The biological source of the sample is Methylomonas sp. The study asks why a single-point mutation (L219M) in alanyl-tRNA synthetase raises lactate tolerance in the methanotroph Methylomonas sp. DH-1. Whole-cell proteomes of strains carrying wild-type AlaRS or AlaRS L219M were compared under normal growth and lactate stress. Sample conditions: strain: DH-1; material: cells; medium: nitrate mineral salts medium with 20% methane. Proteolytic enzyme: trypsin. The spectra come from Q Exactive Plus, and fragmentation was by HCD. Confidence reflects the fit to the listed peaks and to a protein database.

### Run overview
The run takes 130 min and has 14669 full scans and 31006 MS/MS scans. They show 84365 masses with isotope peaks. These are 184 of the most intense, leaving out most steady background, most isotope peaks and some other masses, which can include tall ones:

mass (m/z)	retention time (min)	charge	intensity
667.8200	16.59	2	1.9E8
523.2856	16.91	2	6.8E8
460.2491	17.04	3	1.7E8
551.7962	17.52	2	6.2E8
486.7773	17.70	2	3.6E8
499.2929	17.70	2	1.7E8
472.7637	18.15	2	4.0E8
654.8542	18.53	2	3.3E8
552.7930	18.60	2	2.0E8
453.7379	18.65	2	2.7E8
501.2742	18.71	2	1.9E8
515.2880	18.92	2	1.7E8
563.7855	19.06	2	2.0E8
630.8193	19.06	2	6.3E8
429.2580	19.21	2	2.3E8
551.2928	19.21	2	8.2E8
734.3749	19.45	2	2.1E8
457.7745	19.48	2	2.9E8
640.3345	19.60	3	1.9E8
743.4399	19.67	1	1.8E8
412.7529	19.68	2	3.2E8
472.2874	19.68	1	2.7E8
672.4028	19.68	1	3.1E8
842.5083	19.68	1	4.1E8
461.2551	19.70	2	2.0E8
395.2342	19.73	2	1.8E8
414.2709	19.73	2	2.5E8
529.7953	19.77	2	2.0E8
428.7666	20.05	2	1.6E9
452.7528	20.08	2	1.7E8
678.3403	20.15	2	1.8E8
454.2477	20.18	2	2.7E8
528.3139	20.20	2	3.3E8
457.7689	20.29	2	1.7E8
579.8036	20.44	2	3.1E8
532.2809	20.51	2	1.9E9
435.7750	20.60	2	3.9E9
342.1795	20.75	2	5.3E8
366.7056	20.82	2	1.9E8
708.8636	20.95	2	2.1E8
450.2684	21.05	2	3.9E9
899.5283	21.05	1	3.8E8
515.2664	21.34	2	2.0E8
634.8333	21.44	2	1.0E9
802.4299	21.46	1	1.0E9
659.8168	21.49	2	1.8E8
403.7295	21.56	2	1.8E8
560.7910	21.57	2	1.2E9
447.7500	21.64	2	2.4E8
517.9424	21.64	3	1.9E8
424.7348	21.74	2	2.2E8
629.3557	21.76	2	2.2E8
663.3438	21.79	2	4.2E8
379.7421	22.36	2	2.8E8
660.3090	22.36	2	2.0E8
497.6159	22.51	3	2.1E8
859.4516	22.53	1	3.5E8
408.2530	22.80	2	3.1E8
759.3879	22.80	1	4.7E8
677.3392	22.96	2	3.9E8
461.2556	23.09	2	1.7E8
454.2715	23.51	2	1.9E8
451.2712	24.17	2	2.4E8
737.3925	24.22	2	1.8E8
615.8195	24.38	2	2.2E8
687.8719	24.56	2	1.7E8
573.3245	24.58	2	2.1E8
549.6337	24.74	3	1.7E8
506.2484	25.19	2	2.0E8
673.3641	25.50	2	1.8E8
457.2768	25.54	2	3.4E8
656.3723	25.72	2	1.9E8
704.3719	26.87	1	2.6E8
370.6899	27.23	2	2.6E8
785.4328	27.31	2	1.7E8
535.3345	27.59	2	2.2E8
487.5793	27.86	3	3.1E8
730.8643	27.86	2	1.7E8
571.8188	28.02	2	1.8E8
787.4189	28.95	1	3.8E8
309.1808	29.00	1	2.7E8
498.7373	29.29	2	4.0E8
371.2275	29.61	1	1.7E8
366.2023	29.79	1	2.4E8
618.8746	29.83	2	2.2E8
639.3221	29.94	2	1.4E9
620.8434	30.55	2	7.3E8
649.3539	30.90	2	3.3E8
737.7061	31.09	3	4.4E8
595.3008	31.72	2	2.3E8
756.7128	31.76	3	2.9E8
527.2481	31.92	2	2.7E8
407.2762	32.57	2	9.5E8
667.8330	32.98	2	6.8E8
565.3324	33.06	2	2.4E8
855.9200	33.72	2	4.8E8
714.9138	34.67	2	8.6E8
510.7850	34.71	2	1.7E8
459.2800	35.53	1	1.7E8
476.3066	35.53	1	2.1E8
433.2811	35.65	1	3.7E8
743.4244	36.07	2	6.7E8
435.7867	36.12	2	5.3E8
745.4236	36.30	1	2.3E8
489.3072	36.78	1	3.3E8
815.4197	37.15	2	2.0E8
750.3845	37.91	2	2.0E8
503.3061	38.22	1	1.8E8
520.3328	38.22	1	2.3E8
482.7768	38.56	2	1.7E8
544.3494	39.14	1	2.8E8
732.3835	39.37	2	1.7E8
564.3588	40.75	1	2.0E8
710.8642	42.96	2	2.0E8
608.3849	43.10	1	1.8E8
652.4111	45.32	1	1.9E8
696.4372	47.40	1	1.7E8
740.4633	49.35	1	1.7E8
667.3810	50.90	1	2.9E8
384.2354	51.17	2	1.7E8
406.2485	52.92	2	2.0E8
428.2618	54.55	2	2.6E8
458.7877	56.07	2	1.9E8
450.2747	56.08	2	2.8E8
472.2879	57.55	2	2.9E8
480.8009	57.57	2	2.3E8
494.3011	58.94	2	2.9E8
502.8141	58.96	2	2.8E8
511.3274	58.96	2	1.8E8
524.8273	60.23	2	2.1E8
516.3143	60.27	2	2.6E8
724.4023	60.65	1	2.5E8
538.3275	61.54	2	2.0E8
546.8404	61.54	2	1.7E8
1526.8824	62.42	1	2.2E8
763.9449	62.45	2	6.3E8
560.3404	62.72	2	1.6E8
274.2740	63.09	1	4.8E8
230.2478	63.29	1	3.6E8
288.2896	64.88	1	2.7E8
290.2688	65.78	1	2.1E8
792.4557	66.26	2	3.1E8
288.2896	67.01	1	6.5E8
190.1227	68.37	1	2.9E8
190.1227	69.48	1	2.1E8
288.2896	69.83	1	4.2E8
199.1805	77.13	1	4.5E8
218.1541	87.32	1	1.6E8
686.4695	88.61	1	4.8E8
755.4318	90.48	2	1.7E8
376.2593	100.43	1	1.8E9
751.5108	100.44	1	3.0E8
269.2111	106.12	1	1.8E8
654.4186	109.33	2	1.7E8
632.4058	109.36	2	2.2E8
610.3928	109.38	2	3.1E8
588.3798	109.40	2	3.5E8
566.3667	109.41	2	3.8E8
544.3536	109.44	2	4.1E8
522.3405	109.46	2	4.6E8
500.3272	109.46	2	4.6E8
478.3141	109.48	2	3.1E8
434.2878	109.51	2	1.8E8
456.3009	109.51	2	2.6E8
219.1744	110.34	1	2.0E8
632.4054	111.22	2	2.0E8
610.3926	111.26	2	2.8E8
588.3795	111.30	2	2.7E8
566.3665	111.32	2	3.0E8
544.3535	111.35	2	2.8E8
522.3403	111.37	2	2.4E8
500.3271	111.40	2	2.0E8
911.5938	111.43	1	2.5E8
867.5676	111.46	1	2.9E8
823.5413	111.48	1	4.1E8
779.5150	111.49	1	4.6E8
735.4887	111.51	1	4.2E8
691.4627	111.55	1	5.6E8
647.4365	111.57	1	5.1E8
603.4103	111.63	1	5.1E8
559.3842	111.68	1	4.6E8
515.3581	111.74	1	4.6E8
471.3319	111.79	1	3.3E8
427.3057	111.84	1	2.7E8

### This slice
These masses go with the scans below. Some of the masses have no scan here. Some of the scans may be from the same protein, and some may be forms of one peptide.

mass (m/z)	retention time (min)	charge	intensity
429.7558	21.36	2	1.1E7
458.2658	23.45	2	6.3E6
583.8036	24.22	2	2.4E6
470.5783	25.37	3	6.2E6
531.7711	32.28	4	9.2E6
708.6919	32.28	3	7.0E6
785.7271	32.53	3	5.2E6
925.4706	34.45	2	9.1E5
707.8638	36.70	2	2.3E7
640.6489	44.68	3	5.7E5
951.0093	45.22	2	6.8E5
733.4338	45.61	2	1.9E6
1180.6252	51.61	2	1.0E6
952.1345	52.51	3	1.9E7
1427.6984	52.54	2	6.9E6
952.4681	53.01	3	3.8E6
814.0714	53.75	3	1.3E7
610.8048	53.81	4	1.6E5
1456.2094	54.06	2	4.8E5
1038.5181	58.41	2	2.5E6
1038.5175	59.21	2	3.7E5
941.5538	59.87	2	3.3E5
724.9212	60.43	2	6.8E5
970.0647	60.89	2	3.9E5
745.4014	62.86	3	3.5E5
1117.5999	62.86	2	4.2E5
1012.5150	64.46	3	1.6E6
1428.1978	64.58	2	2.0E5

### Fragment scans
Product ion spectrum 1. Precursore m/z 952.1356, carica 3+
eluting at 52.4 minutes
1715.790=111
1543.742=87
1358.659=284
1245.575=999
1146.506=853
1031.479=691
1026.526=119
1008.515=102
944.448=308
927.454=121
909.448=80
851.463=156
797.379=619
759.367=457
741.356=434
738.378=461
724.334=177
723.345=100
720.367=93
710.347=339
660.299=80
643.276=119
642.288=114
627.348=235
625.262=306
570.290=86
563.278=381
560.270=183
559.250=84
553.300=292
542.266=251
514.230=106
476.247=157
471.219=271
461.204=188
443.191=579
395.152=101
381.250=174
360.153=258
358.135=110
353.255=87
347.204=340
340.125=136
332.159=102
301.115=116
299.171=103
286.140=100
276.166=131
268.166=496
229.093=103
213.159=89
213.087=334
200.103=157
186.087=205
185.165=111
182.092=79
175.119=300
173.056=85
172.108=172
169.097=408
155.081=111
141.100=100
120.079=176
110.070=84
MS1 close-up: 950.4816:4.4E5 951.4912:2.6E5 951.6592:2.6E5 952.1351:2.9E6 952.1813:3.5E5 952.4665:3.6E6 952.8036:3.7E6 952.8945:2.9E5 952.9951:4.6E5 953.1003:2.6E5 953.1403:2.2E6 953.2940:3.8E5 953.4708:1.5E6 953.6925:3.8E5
Candidate sequences:
  QAPDFTVPAVLGDGQIVDSFSFSEATR [99%]
Source protein: Thioredoxin peroxidase (A1356_14635, A0A291IQ04, Methylomonas koyamae)
Fragment matches: y1 = 175.119, y2 = 276.166, y3 = 347.204, y4 = 476.247, y5 = 563.278, y6 = 710.347, y7 = 797.379, y8 = 944.448, y9 = 1031.479, y10 = 1146.506, y11 = 1245.575, y12 = 1358.659, y14 = 1543.742, y16 = 1715.790, b2 = 200.103, b5 = 559.250, b6 = 660.299, b7 = 759.367, b9 = 927.454, b10 = 1026.526, b2-H2O = 182.092, b4-NH3 = 395.152, b6-H2O = 642.288, b6-NH3 = 643.276, b7-H2O = 741.356, b9-H2O = 909.448, b10-H2O = 1008.515, a2 = 172.108, internal AP = 169.097, internal GD = 173.056, internal VL-CO = 185.165, internal GQ = 186.087, internal PD = 213.087, internal VL = 213.159, internal VPA = 268.166, internal LGD = 286.140, internal GQI = 299.171, internal DGQ = 301.115, internal GDGQ = 358.135, internal PDF = 360.153, internal PAVL = 381.250, internal PDFT = 461.204, internal PAVLGD = 553.300, internal PDFTV = 560.270, Imm-F = 120.079

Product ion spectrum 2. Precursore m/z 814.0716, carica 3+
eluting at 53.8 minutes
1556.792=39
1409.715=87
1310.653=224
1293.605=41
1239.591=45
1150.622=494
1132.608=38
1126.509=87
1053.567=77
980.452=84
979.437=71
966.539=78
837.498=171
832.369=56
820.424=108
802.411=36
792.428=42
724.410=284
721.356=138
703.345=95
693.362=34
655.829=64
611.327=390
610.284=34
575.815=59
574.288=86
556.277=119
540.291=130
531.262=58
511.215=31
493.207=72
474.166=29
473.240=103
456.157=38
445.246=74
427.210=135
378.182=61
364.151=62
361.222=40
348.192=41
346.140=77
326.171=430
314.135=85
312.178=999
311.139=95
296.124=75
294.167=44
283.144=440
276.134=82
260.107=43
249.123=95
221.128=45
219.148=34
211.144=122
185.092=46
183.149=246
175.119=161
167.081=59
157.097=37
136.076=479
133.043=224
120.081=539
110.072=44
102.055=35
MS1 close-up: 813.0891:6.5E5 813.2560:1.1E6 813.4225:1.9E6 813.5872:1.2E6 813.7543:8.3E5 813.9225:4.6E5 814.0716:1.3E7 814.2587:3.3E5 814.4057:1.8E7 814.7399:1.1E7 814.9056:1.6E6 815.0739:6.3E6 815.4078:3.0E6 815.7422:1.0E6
Candidate sequences:
  FYPLDFTFVC(+57.02)PSELIALDHR [99%]
Source protein: Thioredoxin peroxidase (A1356_14635, A0A291IQ04, Methylomonas koyamae)
Fragment matches: y1 = 175.119, y2 = 312.178, y3 = 427.210, y4 = 540.291, y5 = 611.327, y6 = 724.410, y7 = 837.498, y8 = 966.539, y9 = 1053.567, y10 = 1150.622, y10++ = 575.815, y11 = 1310.653, y11++ = 655.829, y12 = 1409.715, y13 = 1556.792, b2 = 311.139, y2-H2O = 294.167, y10-H2O = 1132.608, y14-H2O++ = 820.424, a2 = 283.144, internal PS-CO = 157.097, internal PS-H2O = 167.081, internal PL-CO = 183.149, internal PS = 185.092, internal PL = 211.144, internal FT-CO = 221.128, internal FT = 249.123, internal VC(+57.02) = 260.107, internal PSE-H2O = 296.124, internal PSE = 314.135, internal PLD = 326.171, internal DFT-H2O = 346.140, internal TFV = 348.192, internal DFT = 364.151, internal PLDF = 473.240, internal C(+57.02)PSE = 474.166, internal PLDFT = 574.288, internal PLDFTF = 721.356, Imm-E = 102.055, Imm-H = 110.072, Imm-F = 120.081, Imm-C(cam) = 133.043, Imm-Y = 136.076

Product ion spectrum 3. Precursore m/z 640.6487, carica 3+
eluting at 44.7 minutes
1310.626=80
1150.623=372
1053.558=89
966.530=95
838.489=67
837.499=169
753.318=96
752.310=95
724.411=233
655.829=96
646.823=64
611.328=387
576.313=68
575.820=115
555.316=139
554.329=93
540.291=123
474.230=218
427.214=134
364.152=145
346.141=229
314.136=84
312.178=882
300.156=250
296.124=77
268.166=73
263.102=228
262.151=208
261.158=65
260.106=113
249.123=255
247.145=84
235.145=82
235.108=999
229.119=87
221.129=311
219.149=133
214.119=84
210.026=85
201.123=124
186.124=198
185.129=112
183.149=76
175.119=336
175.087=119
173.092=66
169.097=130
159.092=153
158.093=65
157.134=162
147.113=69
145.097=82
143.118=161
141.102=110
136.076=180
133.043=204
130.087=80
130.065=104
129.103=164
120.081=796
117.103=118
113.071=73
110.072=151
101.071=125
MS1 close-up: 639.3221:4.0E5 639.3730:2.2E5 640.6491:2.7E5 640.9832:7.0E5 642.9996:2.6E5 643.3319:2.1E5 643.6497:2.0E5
Against scan 2, this peptide measures about 520.27 Da lighter. Recurring here: scan 2's y5, y6, y7, y8, y9, y10, y10++ and y11++.
Candidate sequences:
  DFTFVC(+57.02)PSELIALDHR [99%]
Source protein: Thioredoxin peroxidase (A1356_14635, A0A291IQ04, Methylomonas koyamae)
Fragment matches: y1 = 175.119, y2 = 312.178, y4 = 540.291, y5 = 611.328, y6 = 724.411, y7 = 837.499, y8 = 966.530, y9 = 1053.558, y10 = 1150.623, y10++ = 575.820, y11++ = 655.829, b2 = 263.102, b3 = 364.152, y1-NH3 = 158.093, y11-H2O++ = 646.823, b3-H2O = 346.141, b6-H2O = 752.310, a2 = 235.108, internal IA-CO = 157.134, internal IA = 185.129, internal LD-CO = 201.123, internal FV-CO = 219.149, internal FT-CO = 221.129, internal LD = 229.119, internal FV = 247.145, internal FT = 249.123, internal VC(+57.02) = 260.106, internal PSE-H2O = 296.124, internal ALD = 300.156, internal PSE = 314.136, Imm-H = 110.072, Imm-F = 120.081, Imm-C(cam) = 133.043

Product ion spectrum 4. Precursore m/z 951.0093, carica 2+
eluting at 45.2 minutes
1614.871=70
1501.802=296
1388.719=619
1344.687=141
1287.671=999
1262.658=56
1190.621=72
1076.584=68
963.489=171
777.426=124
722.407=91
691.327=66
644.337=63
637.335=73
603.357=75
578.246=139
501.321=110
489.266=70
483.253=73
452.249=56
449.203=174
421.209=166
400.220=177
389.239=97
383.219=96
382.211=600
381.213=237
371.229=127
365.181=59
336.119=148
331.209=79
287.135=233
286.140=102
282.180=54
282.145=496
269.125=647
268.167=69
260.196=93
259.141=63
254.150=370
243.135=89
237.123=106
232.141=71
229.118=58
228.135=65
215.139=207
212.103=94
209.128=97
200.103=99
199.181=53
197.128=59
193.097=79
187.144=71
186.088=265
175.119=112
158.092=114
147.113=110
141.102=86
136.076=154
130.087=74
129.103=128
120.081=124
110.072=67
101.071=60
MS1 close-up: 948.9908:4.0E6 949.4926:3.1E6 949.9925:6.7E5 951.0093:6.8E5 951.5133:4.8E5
Candidate sequences:
  NATLITPNLGEFEAVVGR [99%]
Source protein: Bifunctional protein HldE (hldE, A0A291IDW9, Methylomonas koyamae)
Fragment matches: y1 = 175.119, y2 = 232.141, y3 = 331.209, y7 = 777.426, y9 = 963.489, y10 = 1076.584, y11 = 1190.621, y12 = 1287.671, y12++ = 644.337, y13 = 1388.719, y14 = 1501.802, b2 = 186.088, b3 = 287.135, b4 = 400.220, b3-H2O = 269.125, b4-H2O = 382.211, a2 = 158.092, a3 = 259.141, internal TL-CO = 187.144, internal TL-H2O = 197.128, internal PN = 212.103, internal TL = 215.139, internal NL = 228.135, Imm-F = 120.081

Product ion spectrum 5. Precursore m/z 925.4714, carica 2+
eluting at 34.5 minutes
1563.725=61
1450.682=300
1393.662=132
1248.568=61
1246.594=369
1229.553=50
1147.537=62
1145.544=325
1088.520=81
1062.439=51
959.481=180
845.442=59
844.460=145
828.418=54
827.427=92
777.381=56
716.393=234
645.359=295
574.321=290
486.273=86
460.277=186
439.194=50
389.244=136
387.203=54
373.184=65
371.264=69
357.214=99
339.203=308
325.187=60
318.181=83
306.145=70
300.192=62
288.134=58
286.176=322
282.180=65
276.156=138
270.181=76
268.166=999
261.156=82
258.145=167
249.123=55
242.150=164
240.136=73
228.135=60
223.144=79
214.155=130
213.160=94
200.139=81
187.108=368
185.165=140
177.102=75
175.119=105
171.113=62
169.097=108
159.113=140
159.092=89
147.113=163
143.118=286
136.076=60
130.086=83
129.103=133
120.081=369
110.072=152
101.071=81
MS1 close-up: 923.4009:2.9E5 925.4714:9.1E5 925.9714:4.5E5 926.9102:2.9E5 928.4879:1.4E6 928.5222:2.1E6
Candidate sequences:
  VSVLGFTGEDQAANALEK at M+1 [99%]
Source protein: Bifunctional protein HldE (hldE, A0A291IDW9, Methylomonas koyamae)
Fragment matches: y1 = 147.113, y2 = 276.156, y3 = 389.244, y4 = 460.277, y5 = 574.321, y6 = 645.359, y7 = 716.393, y8 = 844.460, y9 = 959.481, y10 = 1088.520, y11 = 1145.544, y12 = 1246.594, y13 = 1393.662, y14 = 1450.682, b2 = 187.108, b3 = 286.176, y1-H2O = 129.103, y1-NH3 = 130.086, y2-H2O = 258.145, y8-NH3 = 827.427, b2-H2O = 169.097, b3-H2O = 268.166, a2 = 159.113, internal LG-CO = 143.118, internal LG = 171.113, internal VL-CO = 185.165, internal VL = 213.160, internal FT = 249.123, internal VLG = 270.181, internal SVL-H2O = 282.180, internal GFT-H2O = 288.134, internal SVL = 300.192, internal GFT = 306.145, internal LGF = 318.181, internal SVLG = 357.214, Imm-Q = 101.071, Imm-F = 120.081

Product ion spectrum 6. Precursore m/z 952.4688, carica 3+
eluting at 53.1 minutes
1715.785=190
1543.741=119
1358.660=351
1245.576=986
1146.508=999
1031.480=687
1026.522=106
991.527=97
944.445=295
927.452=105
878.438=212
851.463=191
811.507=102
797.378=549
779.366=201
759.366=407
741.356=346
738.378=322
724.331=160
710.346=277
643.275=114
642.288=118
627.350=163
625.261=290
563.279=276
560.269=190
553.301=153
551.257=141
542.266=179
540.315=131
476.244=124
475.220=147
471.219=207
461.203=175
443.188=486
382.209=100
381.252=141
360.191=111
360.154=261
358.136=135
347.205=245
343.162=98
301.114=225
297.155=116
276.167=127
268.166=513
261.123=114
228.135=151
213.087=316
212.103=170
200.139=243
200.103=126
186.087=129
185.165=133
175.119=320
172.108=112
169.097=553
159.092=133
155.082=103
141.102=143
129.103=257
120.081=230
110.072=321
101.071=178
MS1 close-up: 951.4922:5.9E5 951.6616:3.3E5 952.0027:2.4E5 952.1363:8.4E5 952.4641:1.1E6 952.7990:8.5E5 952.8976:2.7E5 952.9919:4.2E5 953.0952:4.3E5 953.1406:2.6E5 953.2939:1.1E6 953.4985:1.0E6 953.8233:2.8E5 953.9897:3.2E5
Candidate sequences:
  QAPDFTVPAVLGDGQIVDSFSFSEATR at M+1 [99%]
Source protein: Thioredoxin peroxidase (A1356_14635, A0A291IQ04, Methylomonas koyamae)
Fragment matches: y1 = 175.119, y2 = 276.167, y3 = 347.205, y4 = 476.244, y5 = 563.279, y6 = 710.346, y7 = 797.378, y8 = 944.445, y9 = 1031.480, y10 = 1146.508, y11 = 1245.576, y12 = 1358.660, y14 = 1543.741, y16 = 1715.785, b2 = 200.103, b3 = 297.155, b7 = 759.366, b9 = 927.452, b10 = 1026.522, y7-H2O = 779.366, b6-H2O = 642.288, b6-NH3 = 643.275, b7-H2O = 741.356, a1 = 101.071, a2 = 172.108, internal AP-CO = 141.102, internal AP = 169.097, internal GQ = 186.087, internal PD = 213.087, internal VPA = 268.166, internal DGQ = 301.114, internal LGDG = 343.162, internal GDGQ = 358.136, internal PDF = 360.154, internal PAVL = 381.252, internal PDFT = 461.203, internal PAVLGD = 553.301, internal PDFTV = 560.269, Imm-F = 120.081

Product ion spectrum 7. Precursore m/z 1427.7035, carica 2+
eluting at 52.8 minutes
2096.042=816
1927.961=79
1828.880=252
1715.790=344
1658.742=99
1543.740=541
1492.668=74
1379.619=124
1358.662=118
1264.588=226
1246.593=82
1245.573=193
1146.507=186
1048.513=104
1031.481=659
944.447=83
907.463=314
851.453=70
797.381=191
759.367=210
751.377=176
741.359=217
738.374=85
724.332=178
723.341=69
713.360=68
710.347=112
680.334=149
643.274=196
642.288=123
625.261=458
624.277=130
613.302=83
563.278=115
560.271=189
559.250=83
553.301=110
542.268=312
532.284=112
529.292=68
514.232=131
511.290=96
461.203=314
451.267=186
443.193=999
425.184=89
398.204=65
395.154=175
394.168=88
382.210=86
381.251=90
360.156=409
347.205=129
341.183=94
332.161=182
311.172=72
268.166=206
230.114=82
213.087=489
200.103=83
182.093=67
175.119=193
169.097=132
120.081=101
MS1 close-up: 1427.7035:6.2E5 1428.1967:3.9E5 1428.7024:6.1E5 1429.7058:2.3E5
The same neutral mass as scan 1, in a different charge state and at about the same time. The peaks in common include scan 1's y7, y8, y9, y10, y11, y12, y14 and y16.
Candidate sequences:
  QAPDFTVPAVLGDGQIVDSFSFSEATR [99%]
Source protein: Thioredoxin peroxidase (A1356_14635, A0A291IQ04, Methylomonas koyamae)
Fragment matches: y1 = 175.119, y3 = 347.205, y5 = 563.278, y6 = 710.347, y7 = 797.381, y8 = 944.447, y9 = 1031.481, y10 = 1146.507, y11 = 1245.573, y12 = 1358.662, y14 = 1543.740, y16 = 1715.790, y17 = 1828.880, y18 = 1927.961, y20 = 2096.042, y20++ = 1048.513, b2 = 200.103, b5 = 559.250, b7 = 759.367, b2-H2O = 182.093, b4-H2O = 394.168, b4-NH3 = 395.154, b6-H2O = 642.288, b6-NH3 = 643.274, b7-H2O = 741.359, internal AP = 169.097, internal PD = 213.087, internal VPA = 268.166, internal PDF = 360.156, internal PAVL = 381.251, internal PDFT = 461.203, internal PAVLGD = 553.301, internal PDFTV = 560.271, Imm-F = 120.081

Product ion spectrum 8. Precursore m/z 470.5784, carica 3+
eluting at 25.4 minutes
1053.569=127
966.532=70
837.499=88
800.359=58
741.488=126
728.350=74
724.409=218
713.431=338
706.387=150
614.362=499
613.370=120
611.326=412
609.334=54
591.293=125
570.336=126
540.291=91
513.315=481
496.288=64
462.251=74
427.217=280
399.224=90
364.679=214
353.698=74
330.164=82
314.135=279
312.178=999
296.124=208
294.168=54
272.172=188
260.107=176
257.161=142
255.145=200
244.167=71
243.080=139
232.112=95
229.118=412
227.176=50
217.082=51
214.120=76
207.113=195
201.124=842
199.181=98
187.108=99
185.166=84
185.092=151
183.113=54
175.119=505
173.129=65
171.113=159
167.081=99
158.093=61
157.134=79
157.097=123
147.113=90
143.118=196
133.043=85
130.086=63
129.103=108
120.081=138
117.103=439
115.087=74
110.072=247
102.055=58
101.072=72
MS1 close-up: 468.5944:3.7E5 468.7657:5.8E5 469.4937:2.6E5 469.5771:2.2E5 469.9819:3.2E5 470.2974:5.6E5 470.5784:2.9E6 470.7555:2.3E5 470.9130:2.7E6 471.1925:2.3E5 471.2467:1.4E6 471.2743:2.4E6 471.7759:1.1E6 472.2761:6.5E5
Against scan 3, the neutral mass is about 510.21 Da lighter. Recurring here: that scan's y1, y2, y4, y5, y6, y7, y8 and y9.
Candidate sequences:
  VC(+57.02)PSELIALDHR [99%]
Source protein: Thioredoxin peroxidase (A1356_14635, A0A291IQ04, Methylomonas koyamae)
Fragment matches: y1 = 175.119, y2 = 312.178, y4 = 540.291, y5 = 611.326, y6 = 724.409, y7 = 837.499, y8 = 966.532, y9 = 1053.569, b2 = 260.107, y1-NH3 = 158.093, y2-H2O = 294.168, a2 = 232.112, internal PSE-H2O = 296.124, internal PSE = 314.135, internal SEL = 330.164, internal PSEL = 427.217, Imm-E = 102.055, Imm-H = 110.072, Imm-C(cam) = 133.043

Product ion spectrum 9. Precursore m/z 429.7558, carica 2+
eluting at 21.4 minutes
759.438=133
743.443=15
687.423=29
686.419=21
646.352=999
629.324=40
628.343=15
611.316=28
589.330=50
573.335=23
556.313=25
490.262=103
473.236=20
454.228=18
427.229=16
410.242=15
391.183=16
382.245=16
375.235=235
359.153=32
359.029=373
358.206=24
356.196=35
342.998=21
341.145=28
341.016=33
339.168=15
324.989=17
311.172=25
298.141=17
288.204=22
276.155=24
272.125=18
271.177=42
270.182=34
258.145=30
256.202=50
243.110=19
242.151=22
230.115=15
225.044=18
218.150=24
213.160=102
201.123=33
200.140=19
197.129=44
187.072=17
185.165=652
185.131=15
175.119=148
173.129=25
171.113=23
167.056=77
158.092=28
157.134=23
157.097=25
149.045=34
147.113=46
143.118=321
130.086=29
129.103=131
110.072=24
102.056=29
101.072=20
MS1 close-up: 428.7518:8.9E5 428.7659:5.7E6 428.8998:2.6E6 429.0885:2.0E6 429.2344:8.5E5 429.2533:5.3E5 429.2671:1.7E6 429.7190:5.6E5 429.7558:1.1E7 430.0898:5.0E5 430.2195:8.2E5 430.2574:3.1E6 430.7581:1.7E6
Candidate sequences:
  VIGVDSIR [99%]
Source protein: Uncharacterized protein (A1356_15880, A0AA91I4I3, Methylomonas koyamae)
Fragment matches: y1 = 175.119, y2 = 288.204, y3 = 375.235, y4 = 490.262, y5 = 589.330, y6 = 646.352, y7 = 759.438, b2 = 213.160, b3 = 270.182, y1-NH3 = 158.092, y2-NH3 = 271.177, y3-NH3 = 358.206, y4-NH3 = 473.236, y6-H2O = 628.343, y6-NH3 = 629.324, a2 = 185.165, internal GV-CO = 129.103, internal IG-CO = 143.118, internal GV = 157.097, internal IG = 171.113, internal SI-CO = 173.129, internal SI = 201.123, internal GVD = 272.125, internal GVDS = 359.153

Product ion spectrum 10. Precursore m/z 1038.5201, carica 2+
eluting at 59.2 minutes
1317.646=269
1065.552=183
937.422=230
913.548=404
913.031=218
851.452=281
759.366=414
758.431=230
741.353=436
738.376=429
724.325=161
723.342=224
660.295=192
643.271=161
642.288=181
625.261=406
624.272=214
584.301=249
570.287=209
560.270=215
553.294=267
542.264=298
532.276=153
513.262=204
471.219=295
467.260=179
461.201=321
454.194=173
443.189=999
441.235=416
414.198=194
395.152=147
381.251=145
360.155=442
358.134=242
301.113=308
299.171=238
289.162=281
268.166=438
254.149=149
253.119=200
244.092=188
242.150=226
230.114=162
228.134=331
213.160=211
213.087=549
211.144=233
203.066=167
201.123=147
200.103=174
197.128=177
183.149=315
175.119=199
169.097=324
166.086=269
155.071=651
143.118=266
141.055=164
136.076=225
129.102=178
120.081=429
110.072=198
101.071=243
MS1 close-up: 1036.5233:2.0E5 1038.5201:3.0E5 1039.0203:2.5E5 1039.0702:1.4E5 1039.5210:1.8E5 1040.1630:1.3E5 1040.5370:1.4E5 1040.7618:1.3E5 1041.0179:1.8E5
Relative to scan 1, the neutral mass is about 778.36 Da lighter. Recurring here: scan 1's b2, b6 and b7. Shifted by that mass: scan 1's y8 to 166.086 (y1 here), y9 to 253.119 (y2 here), y16 to 937.422 (y9 here).
Candidate sequences:
  QAPDFTVPAVLGDGQIVDSF [80%]
  something else [20%]
Source protein: Thioredoxin peroxidase (A1356_14635, A0A291IQ04, Methylomonas koyamae), if the peptide is right
Fragment matches: y1 = 166.086, y2 = 253.119, y9 = 937.422, y13 = 1317.646, b2 = 200.103, b6 = 660.295, b7 = 759.366, b4-NH3 = 395.152, b6-H2O = 642.288, b6-NH3 = 643.271, b7-H2O = 741.353, a1 = 101.071, Imm-F = 120.081

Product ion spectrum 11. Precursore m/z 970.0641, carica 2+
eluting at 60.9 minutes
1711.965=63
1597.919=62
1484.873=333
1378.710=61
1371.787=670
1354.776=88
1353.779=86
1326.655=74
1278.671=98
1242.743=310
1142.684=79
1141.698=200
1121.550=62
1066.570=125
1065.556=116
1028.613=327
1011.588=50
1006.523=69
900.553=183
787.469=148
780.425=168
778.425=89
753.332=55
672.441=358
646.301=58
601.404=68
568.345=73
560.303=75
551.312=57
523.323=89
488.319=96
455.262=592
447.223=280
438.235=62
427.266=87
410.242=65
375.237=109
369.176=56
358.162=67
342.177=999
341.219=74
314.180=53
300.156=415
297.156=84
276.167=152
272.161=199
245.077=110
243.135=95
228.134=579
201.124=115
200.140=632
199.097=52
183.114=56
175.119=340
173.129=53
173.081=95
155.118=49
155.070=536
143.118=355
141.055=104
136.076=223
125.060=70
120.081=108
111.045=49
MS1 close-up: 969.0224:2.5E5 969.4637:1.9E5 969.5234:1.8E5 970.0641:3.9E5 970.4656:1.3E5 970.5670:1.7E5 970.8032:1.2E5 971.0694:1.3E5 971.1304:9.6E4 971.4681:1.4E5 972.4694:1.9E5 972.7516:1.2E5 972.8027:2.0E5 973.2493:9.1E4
Candidate sequences:
  (+57.02)-GLNLIETLQLDALLVTR [70%]
  something else [30%]
Source protein: Bifunctional protein HldE (hldE, A0A291IDW9, Methylomonas koyamae), if the peptide is right
Fragment matches: y1 = 175.119, y2 = 276.167, y3 = 375.237, y4 = 488.319, y5 = 601.404, y6 = 672.441, y7 = 787.469, y8 = 900.553, y9 = 1028.613, y10 = 1141.698, y11 = 1242.743, y12 = 1371.787, y13 = 1484.873, b2 = 228.134, b3 = 342.177, b4 = 455.262, b5 = 568.345, y9-NH3 = 1011.588, y12-H2O = 1353.779, b4-NH3 = 438.235, b7-H2O = 780.425, a2 = 200.140, a3 = 314.180, a4 = 427.266, internal VT-CO = 173.129, internal VT-H2O = 183.114, internal VT = 201.124, internal IE = 243.135, internal LDA = 300.156, internal LNL = 341.219, y12-H2O 13C = 1354.776

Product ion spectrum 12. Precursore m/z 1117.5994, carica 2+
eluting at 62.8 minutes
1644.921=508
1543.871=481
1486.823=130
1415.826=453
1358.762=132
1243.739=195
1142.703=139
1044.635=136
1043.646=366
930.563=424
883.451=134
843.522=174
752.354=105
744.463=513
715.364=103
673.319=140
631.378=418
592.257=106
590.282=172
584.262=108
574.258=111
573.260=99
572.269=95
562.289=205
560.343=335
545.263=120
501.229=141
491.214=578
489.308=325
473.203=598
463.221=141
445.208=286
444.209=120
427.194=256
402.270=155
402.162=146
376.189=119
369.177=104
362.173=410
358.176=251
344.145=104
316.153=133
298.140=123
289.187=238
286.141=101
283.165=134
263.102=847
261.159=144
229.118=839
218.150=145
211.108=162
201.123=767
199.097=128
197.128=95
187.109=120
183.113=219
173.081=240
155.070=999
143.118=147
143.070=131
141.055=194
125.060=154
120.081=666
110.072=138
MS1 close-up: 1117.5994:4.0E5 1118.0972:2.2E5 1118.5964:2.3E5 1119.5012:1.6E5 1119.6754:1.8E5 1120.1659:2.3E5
Candidate sequences:
  EVFDVTGAGDTVISVLAASLAAK [99%]
Source protein: Bifunctional protein HldE (hldE, A0A291IDW9, Methylomonas koyamae)
Fragment matches: y2 = 218.150, y3 = 289.187, y4 = 402.270, y5 = 489.308, y6 = 560.343, y7 = 631.378, y8 = 744.463, y9 = 843.522, y10 = 930.563, y11 = 1043.646, y12 = 1142.703, y15 = 1415.826, y17 = 1543.871, y18 = 1644.921, b2 = 229.118, b3 = 376.189, b4 = 491.214, b5 = 590.282, b2-H2O = 211.108, b3-H2O = 358.176, b4-H2O = 473.203, b5-H2O = 572.269, b6-H2O = 673.319, a2 = 201.123, a4 = 463.221, a5 = 562.289, internal SV = 187.109, internal FD = 263.102, internal DVT-H2O = 298.140, internal DVT = 316.153, internal VFD = 362.173, Imm-F = 120.081

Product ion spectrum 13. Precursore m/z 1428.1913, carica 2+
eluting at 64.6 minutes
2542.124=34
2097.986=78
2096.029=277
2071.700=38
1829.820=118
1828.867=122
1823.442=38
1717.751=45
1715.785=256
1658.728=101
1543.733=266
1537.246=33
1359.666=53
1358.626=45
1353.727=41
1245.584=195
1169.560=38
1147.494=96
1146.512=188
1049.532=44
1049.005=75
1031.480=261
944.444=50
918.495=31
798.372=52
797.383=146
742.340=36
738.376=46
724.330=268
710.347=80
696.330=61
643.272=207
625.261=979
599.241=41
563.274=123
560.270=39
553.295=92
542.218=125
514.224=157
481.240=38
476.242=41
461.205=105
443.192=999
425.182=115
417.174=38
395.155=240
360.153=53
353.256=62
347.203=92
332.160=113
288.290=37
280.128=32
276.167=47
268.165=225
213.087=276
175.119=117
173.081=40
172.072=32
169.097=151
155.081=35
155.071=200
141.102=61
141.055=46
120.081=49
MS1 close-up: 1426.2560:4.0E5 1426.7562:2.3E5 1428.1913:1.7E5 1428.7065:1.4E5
Relative to scan 7, this peptide measures about 0.98 Da heavier. Recurring here: that scan's y8, y9, y10, y11, y14, y16, y17 and y20.
Candidate sequences:
  Q(+0.98)APDFTVPAVLGDGQIVDSFSFSEATR [90%]
Source protein: Thioredoxin peroxidase (A1356_14635, A0A291IQ04, Methylomonas koyamae)
Fragment matches: y1 = 175.119, y2 = 276.167, y3 = 347.203, y4 = 476.242, y5 = 563.274, y6 = 710.347, y7 = 797.383, y8 = 944.444, y9 = 1031.480, y10 = 1146.512, y11 = 1245.584, y14 = 1543.733, y16 = 1715.785, y17 = 1828.867, y20 = 2096.029, b3-H2O = 280.128, b4-H2O = 395.155, b5-H2O = 542.218, b6-H2O = 643.272, b7-H2O = 742.340, internal VPA = 268.165, internal PDF = 360.153, internal PDFT = 461.205, internal PAVLGD = 553.295, internal PDFTV = 560.270, Imm-F = 120.081

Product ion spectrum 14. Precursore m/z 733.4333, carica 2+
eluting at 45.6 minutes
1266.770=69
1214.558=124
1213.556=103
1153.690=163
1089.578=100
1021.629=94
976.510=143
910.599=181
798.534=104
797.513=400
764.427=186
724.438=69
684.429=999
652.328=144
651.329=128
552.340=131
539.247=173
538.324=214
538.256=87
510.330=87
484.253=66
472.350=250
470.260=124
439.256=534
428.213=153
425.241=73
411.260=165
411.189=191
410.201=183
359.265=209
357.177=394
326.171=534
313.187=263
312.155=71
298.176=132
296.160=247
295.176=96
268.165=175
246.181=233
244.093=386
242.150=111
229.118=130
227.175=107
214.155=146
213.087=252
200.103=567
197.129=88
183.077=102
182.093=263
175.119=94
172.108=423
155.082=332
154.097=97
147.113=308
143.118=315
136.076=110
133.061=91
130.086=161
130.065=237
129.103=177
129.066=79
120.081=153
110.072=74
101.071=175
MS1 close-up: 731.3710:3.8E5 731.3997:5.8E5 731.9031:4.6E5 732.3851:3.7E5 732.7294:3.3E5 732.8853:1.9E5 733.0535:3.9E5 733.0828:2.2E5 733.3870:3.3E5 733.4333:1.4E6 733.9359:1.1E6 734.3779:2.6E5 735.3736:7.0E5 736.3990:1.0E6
Candidate sequences:
  QAIDQLLPDILVK [99%]
Source protein: Bifunctional protein HldE (hldE, A0A291IDW9, Methylomonas koyamae)
Fragment matches: y1 = 147.113, y2 = 246.181, y3 = 359.265, y4 = 472.350, y6 = 684.429, y7 = 797.513, y8 = 910.599, y10 = 1153.690, y11 = 1266.770, b2 = 200.103, b3 = 313.187, b4 = 428.213, y1-H2O = 129.103, y1-NH3 = 130.086, y9-NH3 = 1021.629, b2-H2O = 182.093, b2-NH3 = 183.077, b3-H2O = 295.176, b3-NH3 = 296.160, b4-H2O = 410.201, b4-NH3 = 411.189, b5-NH3 = 539.247, b6-NH3 = 652.328, b7-H2O = 764.427, b9-H2O = 976.510, a1 = 101.071, a2 = 172.108, internal PD = 213.087, internal QL-CO = 214.155, internal LL = 227.175, internal ID = 229.118, internal QL = 242.150, internal DQ = 244.093, internal LPD = 326.171, internal IDQ = 357.177, internal LLPD = 439.256, internal IDQL = 470.260, internal PDILV = 538.324

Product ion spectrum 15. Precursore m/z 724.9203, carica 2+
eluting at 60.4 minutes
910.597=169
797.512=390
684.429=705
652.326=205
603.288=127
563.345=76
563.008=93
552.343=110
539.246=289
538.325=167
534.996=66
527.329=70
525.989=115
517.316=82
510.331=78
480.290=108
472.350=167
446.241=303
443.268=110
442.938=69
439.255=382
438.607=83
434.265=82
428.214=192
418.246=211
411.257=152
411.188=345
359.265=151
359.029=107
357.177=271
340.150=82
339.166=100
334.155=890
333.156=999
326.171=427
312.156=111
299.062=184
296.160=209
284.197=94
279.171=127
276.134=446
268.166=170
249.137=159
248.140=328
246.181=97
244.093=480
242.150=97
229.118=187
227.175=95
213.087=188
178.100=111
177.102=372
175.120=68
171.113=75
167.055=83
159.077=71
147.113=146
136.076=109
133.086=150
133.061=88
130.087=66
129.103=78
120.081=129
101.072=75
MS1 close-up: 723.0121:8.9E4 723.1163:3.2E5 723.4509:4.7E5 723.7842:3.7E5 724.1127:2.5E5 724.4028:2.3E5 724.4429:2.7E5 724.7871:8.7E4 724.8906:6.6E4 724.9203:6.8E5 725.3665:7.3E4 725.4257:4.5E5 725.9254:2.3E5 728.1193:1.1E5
Against scan 14, the neutral mass is about 17.03 Da lighter. Recurring here: that scan's y1, y2, y3, y4, y6, y7 and y8. Moved by the same mass: scan 14's b3 to 296.160, b4 to 411.188.
Candidate sequences:
  (-17.03)-QAIDQLLPDILVK [99%]
Source protein: Bifunctional protein HldE (hldE, A0A291IDW9, Methylomonas koyamae)
Fragment matches: y1 = 147.113, y2 = 246.181, y3 = 359.265, y4 = 472.350, y6 = 684.429, y7 = 797.512, y8 = 910.597, b3 = 296.160, b4 = 411.188, b5 = 539.246, b6 = 652.326, y1-H2O = 129.103, y1-NH3 = 130.087, a3 = 268.166, internal LPD = 326.171, internal IDQ = 357.177, internal AIDQ = 428.214, internal LLPD = 439.255, internal PDILV = 538.325, Imm-Q = 101.072

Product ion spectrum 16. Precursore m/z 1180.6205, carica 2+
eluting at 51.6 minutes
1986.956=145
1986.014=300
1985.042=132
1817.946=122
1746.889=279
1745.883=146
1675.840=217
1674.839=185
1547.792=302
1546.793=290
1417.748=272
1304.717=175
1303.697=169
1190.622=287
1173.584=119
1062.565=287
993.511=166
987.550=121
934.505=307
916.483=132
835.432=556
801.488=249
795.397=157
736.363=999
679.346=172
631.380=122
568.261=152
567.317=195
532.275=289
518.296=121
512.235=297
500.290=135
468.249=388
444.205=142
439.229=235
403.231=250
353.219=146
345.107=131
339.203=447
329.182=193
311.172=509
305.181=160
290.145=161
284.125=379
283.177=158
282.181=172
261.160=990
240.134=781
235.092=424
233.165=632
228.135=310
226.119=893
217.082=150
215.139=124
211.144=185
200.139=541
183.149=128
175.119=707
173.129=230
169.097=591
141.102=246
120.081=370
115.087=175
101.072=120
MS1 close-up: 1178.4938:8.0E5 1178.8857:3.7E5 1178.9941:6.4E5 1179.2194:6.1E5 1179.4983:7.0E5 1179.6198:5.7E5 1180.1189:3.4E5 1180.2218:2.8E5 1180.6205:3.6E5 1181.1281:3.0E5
Candidate sequences: unknown

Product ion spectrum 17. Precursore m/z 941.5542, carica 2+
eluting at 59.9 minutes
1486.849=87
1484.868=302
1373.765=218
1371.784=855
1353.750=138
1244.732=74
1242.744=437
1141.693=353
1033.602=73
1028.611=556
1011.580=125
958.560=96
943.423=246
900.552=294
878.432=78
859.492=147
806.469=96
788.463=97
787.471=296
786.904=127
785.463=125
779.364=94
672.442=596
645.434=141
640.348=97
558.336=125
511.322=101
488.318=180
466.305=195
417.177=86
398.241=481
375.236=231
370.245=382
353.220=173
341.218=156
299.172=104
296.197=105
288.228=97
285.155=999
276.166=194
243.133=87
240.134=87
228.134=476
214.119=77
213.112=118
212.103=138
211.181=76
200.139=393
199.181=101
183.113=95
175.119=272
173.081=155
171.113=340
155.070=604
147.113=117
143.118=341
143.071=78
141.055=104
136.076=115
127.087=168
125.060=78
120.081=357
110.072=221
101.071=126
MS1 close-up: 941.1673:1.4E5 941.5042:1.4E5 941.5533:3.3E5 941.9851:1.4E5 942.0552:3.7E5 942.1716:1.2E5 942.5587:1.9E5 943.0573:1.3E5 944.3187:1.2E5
Candidate sequences:
  GLNLIETLQLDALLVTR [99%]
Source protein: Bifunctional protein HldE (hldE, A0A291IDW9, Methylomonas koyamae)
Fragment matches: y1 = 175.119, y2 = 276.166, y3 = 375.236, y4 = 488.318, y6 = 672.442, y7 = 787.471, y8 = 900.552, y9 = 1028.611, y10 = 1141.693, y11 = 1242.744, y12 = 1371.784, y13 = 1484.868, b2 = 171.113, b3 = 285.155, b4 = 398.241, b5 = 511.322, y9-NH3 = 1011.580, a2 = 143.118, a4 = 370.245, internal LN-CO = 200.139, internal LN = 228.134, internal IE = 243.133, internal LNL = 341.218, Imm-Q = 101.071

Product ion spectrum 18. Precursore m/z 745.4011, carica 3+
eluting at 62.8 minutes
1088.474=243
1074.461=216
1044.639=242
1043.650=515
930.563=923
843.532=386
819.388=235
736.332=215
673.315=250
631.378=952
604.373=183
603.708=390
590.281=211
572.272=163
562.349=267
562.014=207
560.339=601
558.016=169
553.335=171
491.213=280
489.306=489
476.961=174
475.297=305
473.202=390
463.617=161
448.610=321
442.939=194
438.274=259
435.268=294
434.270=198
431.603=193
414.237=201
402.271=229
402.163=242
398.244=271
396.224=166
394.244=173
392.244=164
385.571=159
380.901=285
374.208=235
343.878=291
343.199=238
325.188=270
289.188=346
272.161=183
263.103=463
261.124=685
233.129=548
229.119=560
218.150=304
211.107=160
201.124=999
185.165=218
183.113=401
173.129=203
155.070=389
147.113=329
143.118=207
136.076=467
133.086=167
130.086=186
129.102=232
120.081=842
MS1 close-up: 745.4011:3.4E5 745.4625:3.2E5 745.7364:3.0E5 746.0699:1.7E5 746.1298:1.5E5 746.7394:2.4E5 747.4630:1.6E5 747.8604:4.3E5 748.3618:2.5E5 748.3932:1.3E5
Same neutral mass as scan 12, in a different charge state and at about the same time. Recurring here: that scan's y3, y4, y5, y6, y7, y9, y10 and y11.
Candidate sequences:
  EVFDVTGAGDTVISVLAASLAAK [99%]
Source protein: Bifunctional protein HldE (hldE, A0A291IDW9, Methylomonas koyamae)
Fragment matches: y1 = 147.113, y2 = 218.150, y3 = 289.188, y4 = 402.271, y5 = 489.306, y6 = 560.339, y7 = 631.378, y9 = 843.532, y10 = 930.563, y11 = 1043.650, b2 = 229.119, b4 = 491.213, b5 = 590.281, b8 = 819.388, y1-H2O = 129.102, y1-NH3 = 130.086, y3-NH3 = 272.161, b2-H2O = 211.107, b4-H2O = 473.202, b5-H2O = 572.272, b6-H2O = 673.315, a2 = 201.124, internal FD = 263.103, internal LAAS = 343.199, Imm-F = 120.081

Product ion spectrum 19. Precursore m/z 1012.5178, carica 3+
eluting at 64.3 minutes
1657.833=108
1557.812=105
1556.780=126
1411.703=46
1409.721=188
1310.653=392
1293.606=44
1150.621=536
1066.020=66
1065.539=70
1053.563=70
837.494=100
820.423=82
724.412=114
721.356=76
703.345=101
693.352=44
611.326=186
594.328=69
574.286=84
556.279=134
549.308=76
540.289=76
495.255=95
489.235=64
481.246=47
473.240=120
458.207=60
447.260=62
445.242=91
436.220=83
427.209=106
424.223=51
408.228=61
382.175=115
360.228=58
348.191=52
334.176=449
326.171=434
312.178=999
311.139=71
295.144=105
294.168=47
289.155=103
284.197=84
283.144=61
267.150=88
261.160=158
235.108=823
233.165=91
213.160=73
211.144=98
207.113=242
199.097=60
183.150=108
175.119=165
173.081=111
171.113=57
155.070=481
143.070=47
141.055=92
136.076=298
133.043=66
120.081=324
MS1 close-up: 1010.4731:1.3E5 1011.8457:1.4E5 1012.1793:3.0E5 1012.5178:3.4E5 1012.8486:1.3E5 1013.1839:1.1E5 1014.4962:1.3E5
Candidate sequences:
  YAVLFFYPLDFTFVC(+57.02)PSELIALDHR at M+2 [99%]
Source protein: Thioredoxin peroxidase (A1356_14635, A0A291IQ04, Methylomonas koyamae)
Fragment matches: y1 = 175.119, y2 = 312.178, y3 = 427.209, y4 = 540.289, y5 = 611.326, y6 = 724.412, y7 = 837.494, y9 = 1053.563, y10 = 1150.621, y11 = 1310.653, y12 = 1409.721, y13 = 1556.780, y14 = 1657.833, y18++ = 1065.539, b2 = 235.108, b3 = 334.176, b4 = 447.260, b5 = 594.328, y2-H2O = 294.168, y14-H2O++ = 820.423, a2 = 207.113, internal AV = 171.113, internal PL-CO = 183.150, internal PL = 211.144, internal VL = 213.160, internal LF-CO = 233.165, internal LF = 261.160, internal FF-CO = 267.150, internal FY-CO = 283.144, internal AVL = 284.197, internal FF = 295.144, internal FY = 311.139, internal PLD = 326.171, internal TFV = 348.191, internal VLF = 360.228, internal LFF = 408.228, internal FFY = 458.207, internal PLDF = 473.240, internal YPLD = 489.235, internal PLDFT = 574.286, internal PLDFTF = 721.356, Imm-F = 120.081, Imm-C(cam) = 133.043, Imm-Y = 136.076

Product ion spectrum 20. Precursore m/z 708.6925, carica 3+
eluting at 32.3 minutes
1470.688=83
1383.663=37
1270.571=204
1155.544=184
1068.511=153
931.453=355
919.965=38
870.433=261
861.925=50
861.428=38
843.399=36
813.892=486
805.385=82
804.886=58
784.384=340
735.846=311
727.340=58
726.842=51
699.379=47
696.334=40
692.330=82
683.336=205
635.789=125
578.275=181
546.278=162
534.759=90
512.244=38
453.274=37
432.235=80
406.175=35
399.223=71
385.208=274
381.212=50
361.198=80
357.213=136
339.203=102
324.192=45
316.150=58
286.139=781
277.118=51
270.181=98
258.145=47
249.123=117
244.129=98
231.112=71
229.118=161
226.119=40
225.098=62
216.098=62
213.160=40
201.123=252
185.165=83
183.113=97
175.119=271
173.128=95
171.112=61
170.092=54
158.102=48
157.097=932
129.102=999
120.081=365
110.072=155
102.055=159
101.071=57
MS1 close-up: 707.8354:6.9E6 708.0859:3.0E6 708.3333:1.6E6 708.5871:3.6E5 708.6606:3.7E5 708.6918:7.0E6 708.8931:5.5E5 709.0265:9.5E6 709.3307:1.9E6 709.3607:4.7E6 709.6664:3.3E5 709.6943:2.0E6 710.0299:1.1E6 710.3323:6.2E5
Candidate sequences:
  GVEVIGVSIDSHFTHNAWR [99%]
Source protein: Thioredoxin peroxidase (A1356_14635, A0A291IQ04, Methylomonas koyamae)
Fragment matches: y1 = 175.119, y2 = 361.198, y3 = 432.235, y4 = 546.278, y5 = 683.336, y6 = 784.384, y7 = 931.453, y8 = 1068.511, y8++ = 534.759, y9 = 1155.544, y9++ = 578.275, y10 = 1270.571, y10++ = 635.789, y11 = 1383.663, y11++ = 692.330, y12 = 1470.688, y12++ = 735.846, y14++ = 813.892, y15++ = 870.433, y16++ = 919.965, b2 = 157.097, b3 = 286.139, b4 = 385.208, y12-H2O++ = 726.842, y12-NH3++ = 727.340, y14-H2O++ = 804.886, y14-NH3++ = 805.385, y15-H2O++ = 861.428, y15-NH3++ = 861.925, a2 = 129.102, a3 = 258.145, a4 = 357.213, internal IG = 171.112, internal SI-CO = 173.128, internal SI-H2O = 183.113, internal VI-CO = 185.165, internal SI = 201.123, internal VI = 213.160, internal SH = 225.098, internal GVS-H2O = 226.119, internal VE = 229.118, internal FT-H2O = 231.112, internal GVS = 244.129, internal FT = 249.123, internal VIG = 270.181, internal SID = 316.150, internal EVIG = 399.223, Imm-E = 102.055, Imm-H = 110.072, Imm-F = 120.081, b2 13C = 158.102

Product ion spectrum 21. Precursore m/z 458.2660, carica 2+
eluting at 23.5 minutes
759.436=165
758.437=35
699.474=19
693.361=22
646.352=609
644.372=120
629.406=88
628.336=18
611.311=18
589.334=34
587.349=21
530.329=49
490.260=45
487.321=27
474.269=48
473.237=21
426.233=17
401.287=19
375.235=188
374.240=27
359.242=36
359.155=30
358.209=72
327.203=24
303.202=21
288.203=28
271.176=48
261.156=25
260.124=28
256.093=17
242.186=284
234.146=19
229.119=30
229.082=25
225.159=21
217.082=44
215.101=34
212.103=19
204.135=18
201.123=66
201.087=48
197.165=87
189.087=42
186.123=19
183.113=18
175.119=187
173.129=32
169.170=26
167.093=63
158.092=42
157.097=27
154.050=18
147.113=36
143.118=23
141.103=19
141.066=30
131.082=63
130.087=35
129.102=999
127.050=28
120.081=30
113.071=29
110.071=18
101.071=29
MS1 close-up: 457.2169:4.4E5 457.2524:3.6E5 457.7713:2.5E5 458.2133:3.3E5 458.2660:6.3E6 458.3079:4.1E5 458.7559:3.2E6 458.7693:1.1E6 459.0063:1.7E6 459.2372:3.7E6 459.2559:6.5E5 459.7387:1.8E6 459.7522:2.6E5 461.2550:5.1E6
Relative to scan 9, this peptide measures about 57.02 Da heavier. The peaks in common include scan 9's y1, y2, y3, y4, y5, y6 and y7. Moved by the same mass: scan 9's b3 to 327.203.
Candidate sequences:
  (+57.02)-VIGVDSIR [90%]
Source protein: Uncharacterized protein (A1356_15880, A0AA91I4I3, Methylomonas koyamae)
Fragment matches: y1 = 175.119, y2 = 288.203, y3 = 375.235, y4 = 490.260, y5 = 589.334, y6 = 646.352, y7 = 759.436, b1 = 157.097, b3 = 327.203, b6 = 628.336, y1-NH3 = 158.092, y2-NH3 = 271.176, y3-NH3 = 358.209, y4-NH3 = 473.237, a1 = 129.102, a2 = 242.186, internal SI-CO = 173.129, internal SI-H2O = 183.113, internal SI = 201.123, internal VD = 215.101, internal GVDS = 359.155

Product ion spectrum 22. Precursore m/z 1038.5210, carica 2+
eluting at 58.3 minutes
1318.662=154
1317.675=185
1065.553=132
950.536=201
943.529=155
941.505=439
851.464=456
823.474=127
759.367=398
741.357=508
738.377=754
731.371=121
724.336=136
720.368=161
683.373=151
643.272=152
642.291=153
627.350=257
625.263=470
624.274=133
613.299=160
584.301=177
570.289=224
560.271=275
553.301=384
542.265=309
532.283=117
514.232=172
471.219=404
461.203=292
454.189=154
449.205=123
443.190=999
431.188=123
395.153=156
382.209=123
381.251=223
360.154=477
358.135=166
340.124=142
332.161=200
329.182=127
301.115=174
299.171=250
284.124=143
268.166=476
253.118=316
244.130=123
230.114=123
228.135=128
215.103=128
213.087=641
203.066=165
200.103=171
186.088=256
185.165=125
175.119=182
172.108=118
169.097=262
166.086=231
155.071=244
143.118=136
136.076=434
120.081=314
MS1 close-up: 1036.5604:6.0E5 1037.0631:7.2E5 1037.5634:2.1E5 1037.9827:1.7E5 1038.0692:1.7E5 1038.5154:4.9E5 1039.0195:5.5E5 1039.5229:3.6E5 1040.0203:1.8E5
Against scan 1, this peptide measures about 778.36 Da lighter. The peaks in common include that scan's b2 and b7. Shifted by that mass: scan 1's y8 to 166.086 (y1 here), y9 to 253.118 (y2 here).
Candidate sequences:
  QAPDFTVPAVLGDGQIVDSF [60%]
  something else [40%]
Source protein: Thioredoxin peroxidase (A1356_14635, A0A291IQ04, Methylomonas koyamae), if the peptide is right
Fragment matches: y1 = 166.086, y2 = 253.118, y13 = 1317.675, b2 = 200.103, b7 = 759.367, y4-H2O = 449.205, b4-NH3 = 395.153, b6-H2O = 642.291, b6-NH3 = 643.272, b7-H2O = 741.357, a2 = 172.108, a7 = 731.371, Imm-F = 120.081

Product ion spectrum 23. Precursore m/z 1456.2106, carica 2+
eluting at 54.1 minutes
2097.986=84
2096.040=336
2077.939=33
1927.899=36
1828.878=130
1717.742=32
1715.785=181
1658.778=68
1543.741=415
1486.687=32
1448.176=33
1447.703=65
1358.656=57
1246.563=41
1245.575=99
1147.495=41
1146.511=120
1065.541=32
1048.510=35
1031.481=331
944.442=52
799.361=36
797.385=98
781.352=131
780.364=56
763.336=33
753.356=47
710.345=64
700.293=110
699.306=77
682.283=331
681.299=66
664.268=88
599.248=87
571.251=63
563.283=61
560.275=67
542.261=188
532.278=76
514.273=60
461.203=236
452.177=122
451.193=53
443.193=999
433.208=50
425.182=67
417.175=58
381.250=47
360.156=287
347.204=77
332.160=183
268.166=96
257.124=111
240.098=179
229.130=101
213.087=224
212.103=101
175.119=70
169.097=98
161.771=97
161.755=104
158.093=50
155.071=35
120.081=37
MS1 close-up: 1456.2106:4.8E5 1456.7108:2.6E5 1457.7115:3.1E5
Candidate sequences:
  (+57.02)-QAPDFTVPAVLGDGQIVDSFSFSEATR [35%]
  something else [65%]
Source protein: Thioredoxin peroxidase (A1356_14635, A0A291IQ04, Methylomonas koyamae), if the peptide is right
Fragment matches: y1 = 175.119, y3 = 347.204, y5 = 563.283, y6 = 710.345, y7 = 797.385, y8 = 944.442, y9 = 1031.481, y10 = 1146.511, y11 = 1245.575, y12 = 1358.656, y14 = 1543.741, y15 = 1658.778, y16 = 1715.785, y17 = 1828.878, y20 = 2096.040, y20++ = 1048.510, b2 = 257.124, y7-NH3 = 780.364, b2-NH3 = 240.098, b4-H2O = 451.193, b4-NH3 = 452.177, b5-NH3 = 599.248, b6-H2O = 699.306, b6-NH3 = 700.293, b7-NH3 = 799.361, b10-H2O = 1065.541, b20-NH3 = 2097.986, a1 = 158.093, a2 = 229.130, prec-NH3++ = 1447.703, internal AP = 169.097, internal PD = 213.087, internal VPA = 268.166, internal PDF = 360.156, internal PAVL = 381.250, internal PDFT = 461.203, internal PDFTV = 560.275, Imm-F = 120.081

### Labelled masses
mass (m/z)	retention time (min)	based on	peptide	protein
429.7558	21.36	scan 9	VIGVDSIR	Uncharacterized protein (A0AA91I4I3)
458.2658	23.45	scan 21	(+57.02)-VIGVDSIR	Uncharacterized protein (A0AA91I4I3)
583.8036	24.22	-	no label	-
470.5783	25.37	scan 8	VC(+57.02)PSELIALDHR	Thioredoxin peroxidase (A0A291IQ04)
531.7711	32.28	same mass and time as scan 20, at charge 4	GVEVIGVSIDSHFTHNAWR	Thioredoxin peroxidase (A0A291IQ04)
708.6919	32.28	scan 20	GVEVIGVSIDSHFTHNAWR	Thioredoxin peroxidase (A0A291IQ04)
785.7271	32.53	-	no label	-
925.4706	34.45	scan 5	VSVLGFTGEDQAANALEK at M+1	hldE
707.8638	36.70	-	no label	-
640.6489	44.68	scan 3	DFTFVC(+57.02)PSELIALDHR	Thioredoxin peroxidase (A0A291IQ04)
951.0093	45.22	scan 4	NATLITPNLGEFEAVVGR	hldE
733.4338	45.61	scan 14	QAIDQLLPDILVK	hldE
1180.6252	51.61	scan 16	no label	-
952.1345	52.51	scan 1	QAPDFTVPAVLGDGQIVDSFSFSEATR	Thioredoxin peroxidase (A0A291IQ04)
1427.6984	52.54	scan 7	QAPDFTVPAVLGDGQIVDSFSFSEATR	Thioredoxin peroxidase (A0A291IQ04)
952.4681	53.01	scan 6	QAPDFTVPAVLGDGQIVDSFSFSEATR at M+1	Thioredoxin peroxidase (A0A291IQ04)
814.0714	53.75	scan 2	FYPLDFTFVC(+57.02)PSELIALDHR	Thioredoxin peroxidase (A0A291IQ04)
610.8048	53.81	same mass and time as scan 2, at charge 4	FYPLDFTFVC(+57.02)PSELIALDHR	Thioredoxin peroxidase (A0A291IQ04)
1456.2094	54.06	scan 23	(+57.02)-QAPDFTVPAVLGDGQIVDSFSFSEATR (only a guess)	Thioredoxin peroxidase (A0A291IQ04), if the peptide is right
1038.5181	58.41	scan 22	QAPDFTVPAVLGDGQIVDSF (uncertain)	Thioredoxin peroxidase (A0A291IQ04), if the peptide is right
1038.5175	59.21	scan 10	QAPDFTVPAVLGDGQIVDSF (uncertain)	Thioredoxin peroxidase (A0A291IQ04), if the peptide is right
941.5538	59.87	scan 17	GLNLIETLQLDALLVTR	hldE
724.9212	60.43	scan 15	(-17.03)-QAIDQLLPDILVK	hldE
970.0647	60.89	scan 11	(+57.02)-GLNLIETLQLDALLVTR (uncertain)	hldE, if the peptide is right
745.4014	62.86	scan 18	EVFDVTGAGDTVISVLAASLAAK	hldE
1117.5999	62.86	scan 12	EVFDVTGAGDTVISVLAASLAAK	hldE
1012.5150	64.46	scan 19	YAVLFFYPLDFTFVC(+57.02)PSELIALDHR at M+2	Thioredoxin peroxidase (A0A291IQ04)
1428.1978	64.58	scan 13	Q(+0.98)APDFTVPAVLGDGQIVDSFSFSEATR	Thioredoxin peroxidase (A0A291IQ04)

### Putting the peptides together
- Scans 1, 2, 3, 6, 7, 8, 13, 19 and 20: 6 peptides of Thioredoxin peroxidase (A1356_14635, A0A291IQ04, Methylomonas koyamae). These scans cover residues 8-34, 37-61 and 69-87 of its 200 residues. Scans 10, 22 and 23 may belong here too.
- Scans 4, 5, 12, 14, 15, 17 and 18: 5 peptides of Bifunctional protein HldE (hldE, A0A291IDW9, Methylomonas koyamae). These scans cover residues 65-82, 186-203, 214-230, 253-275 and 417-429 of its 476 residues. Scan 11 may belong here too.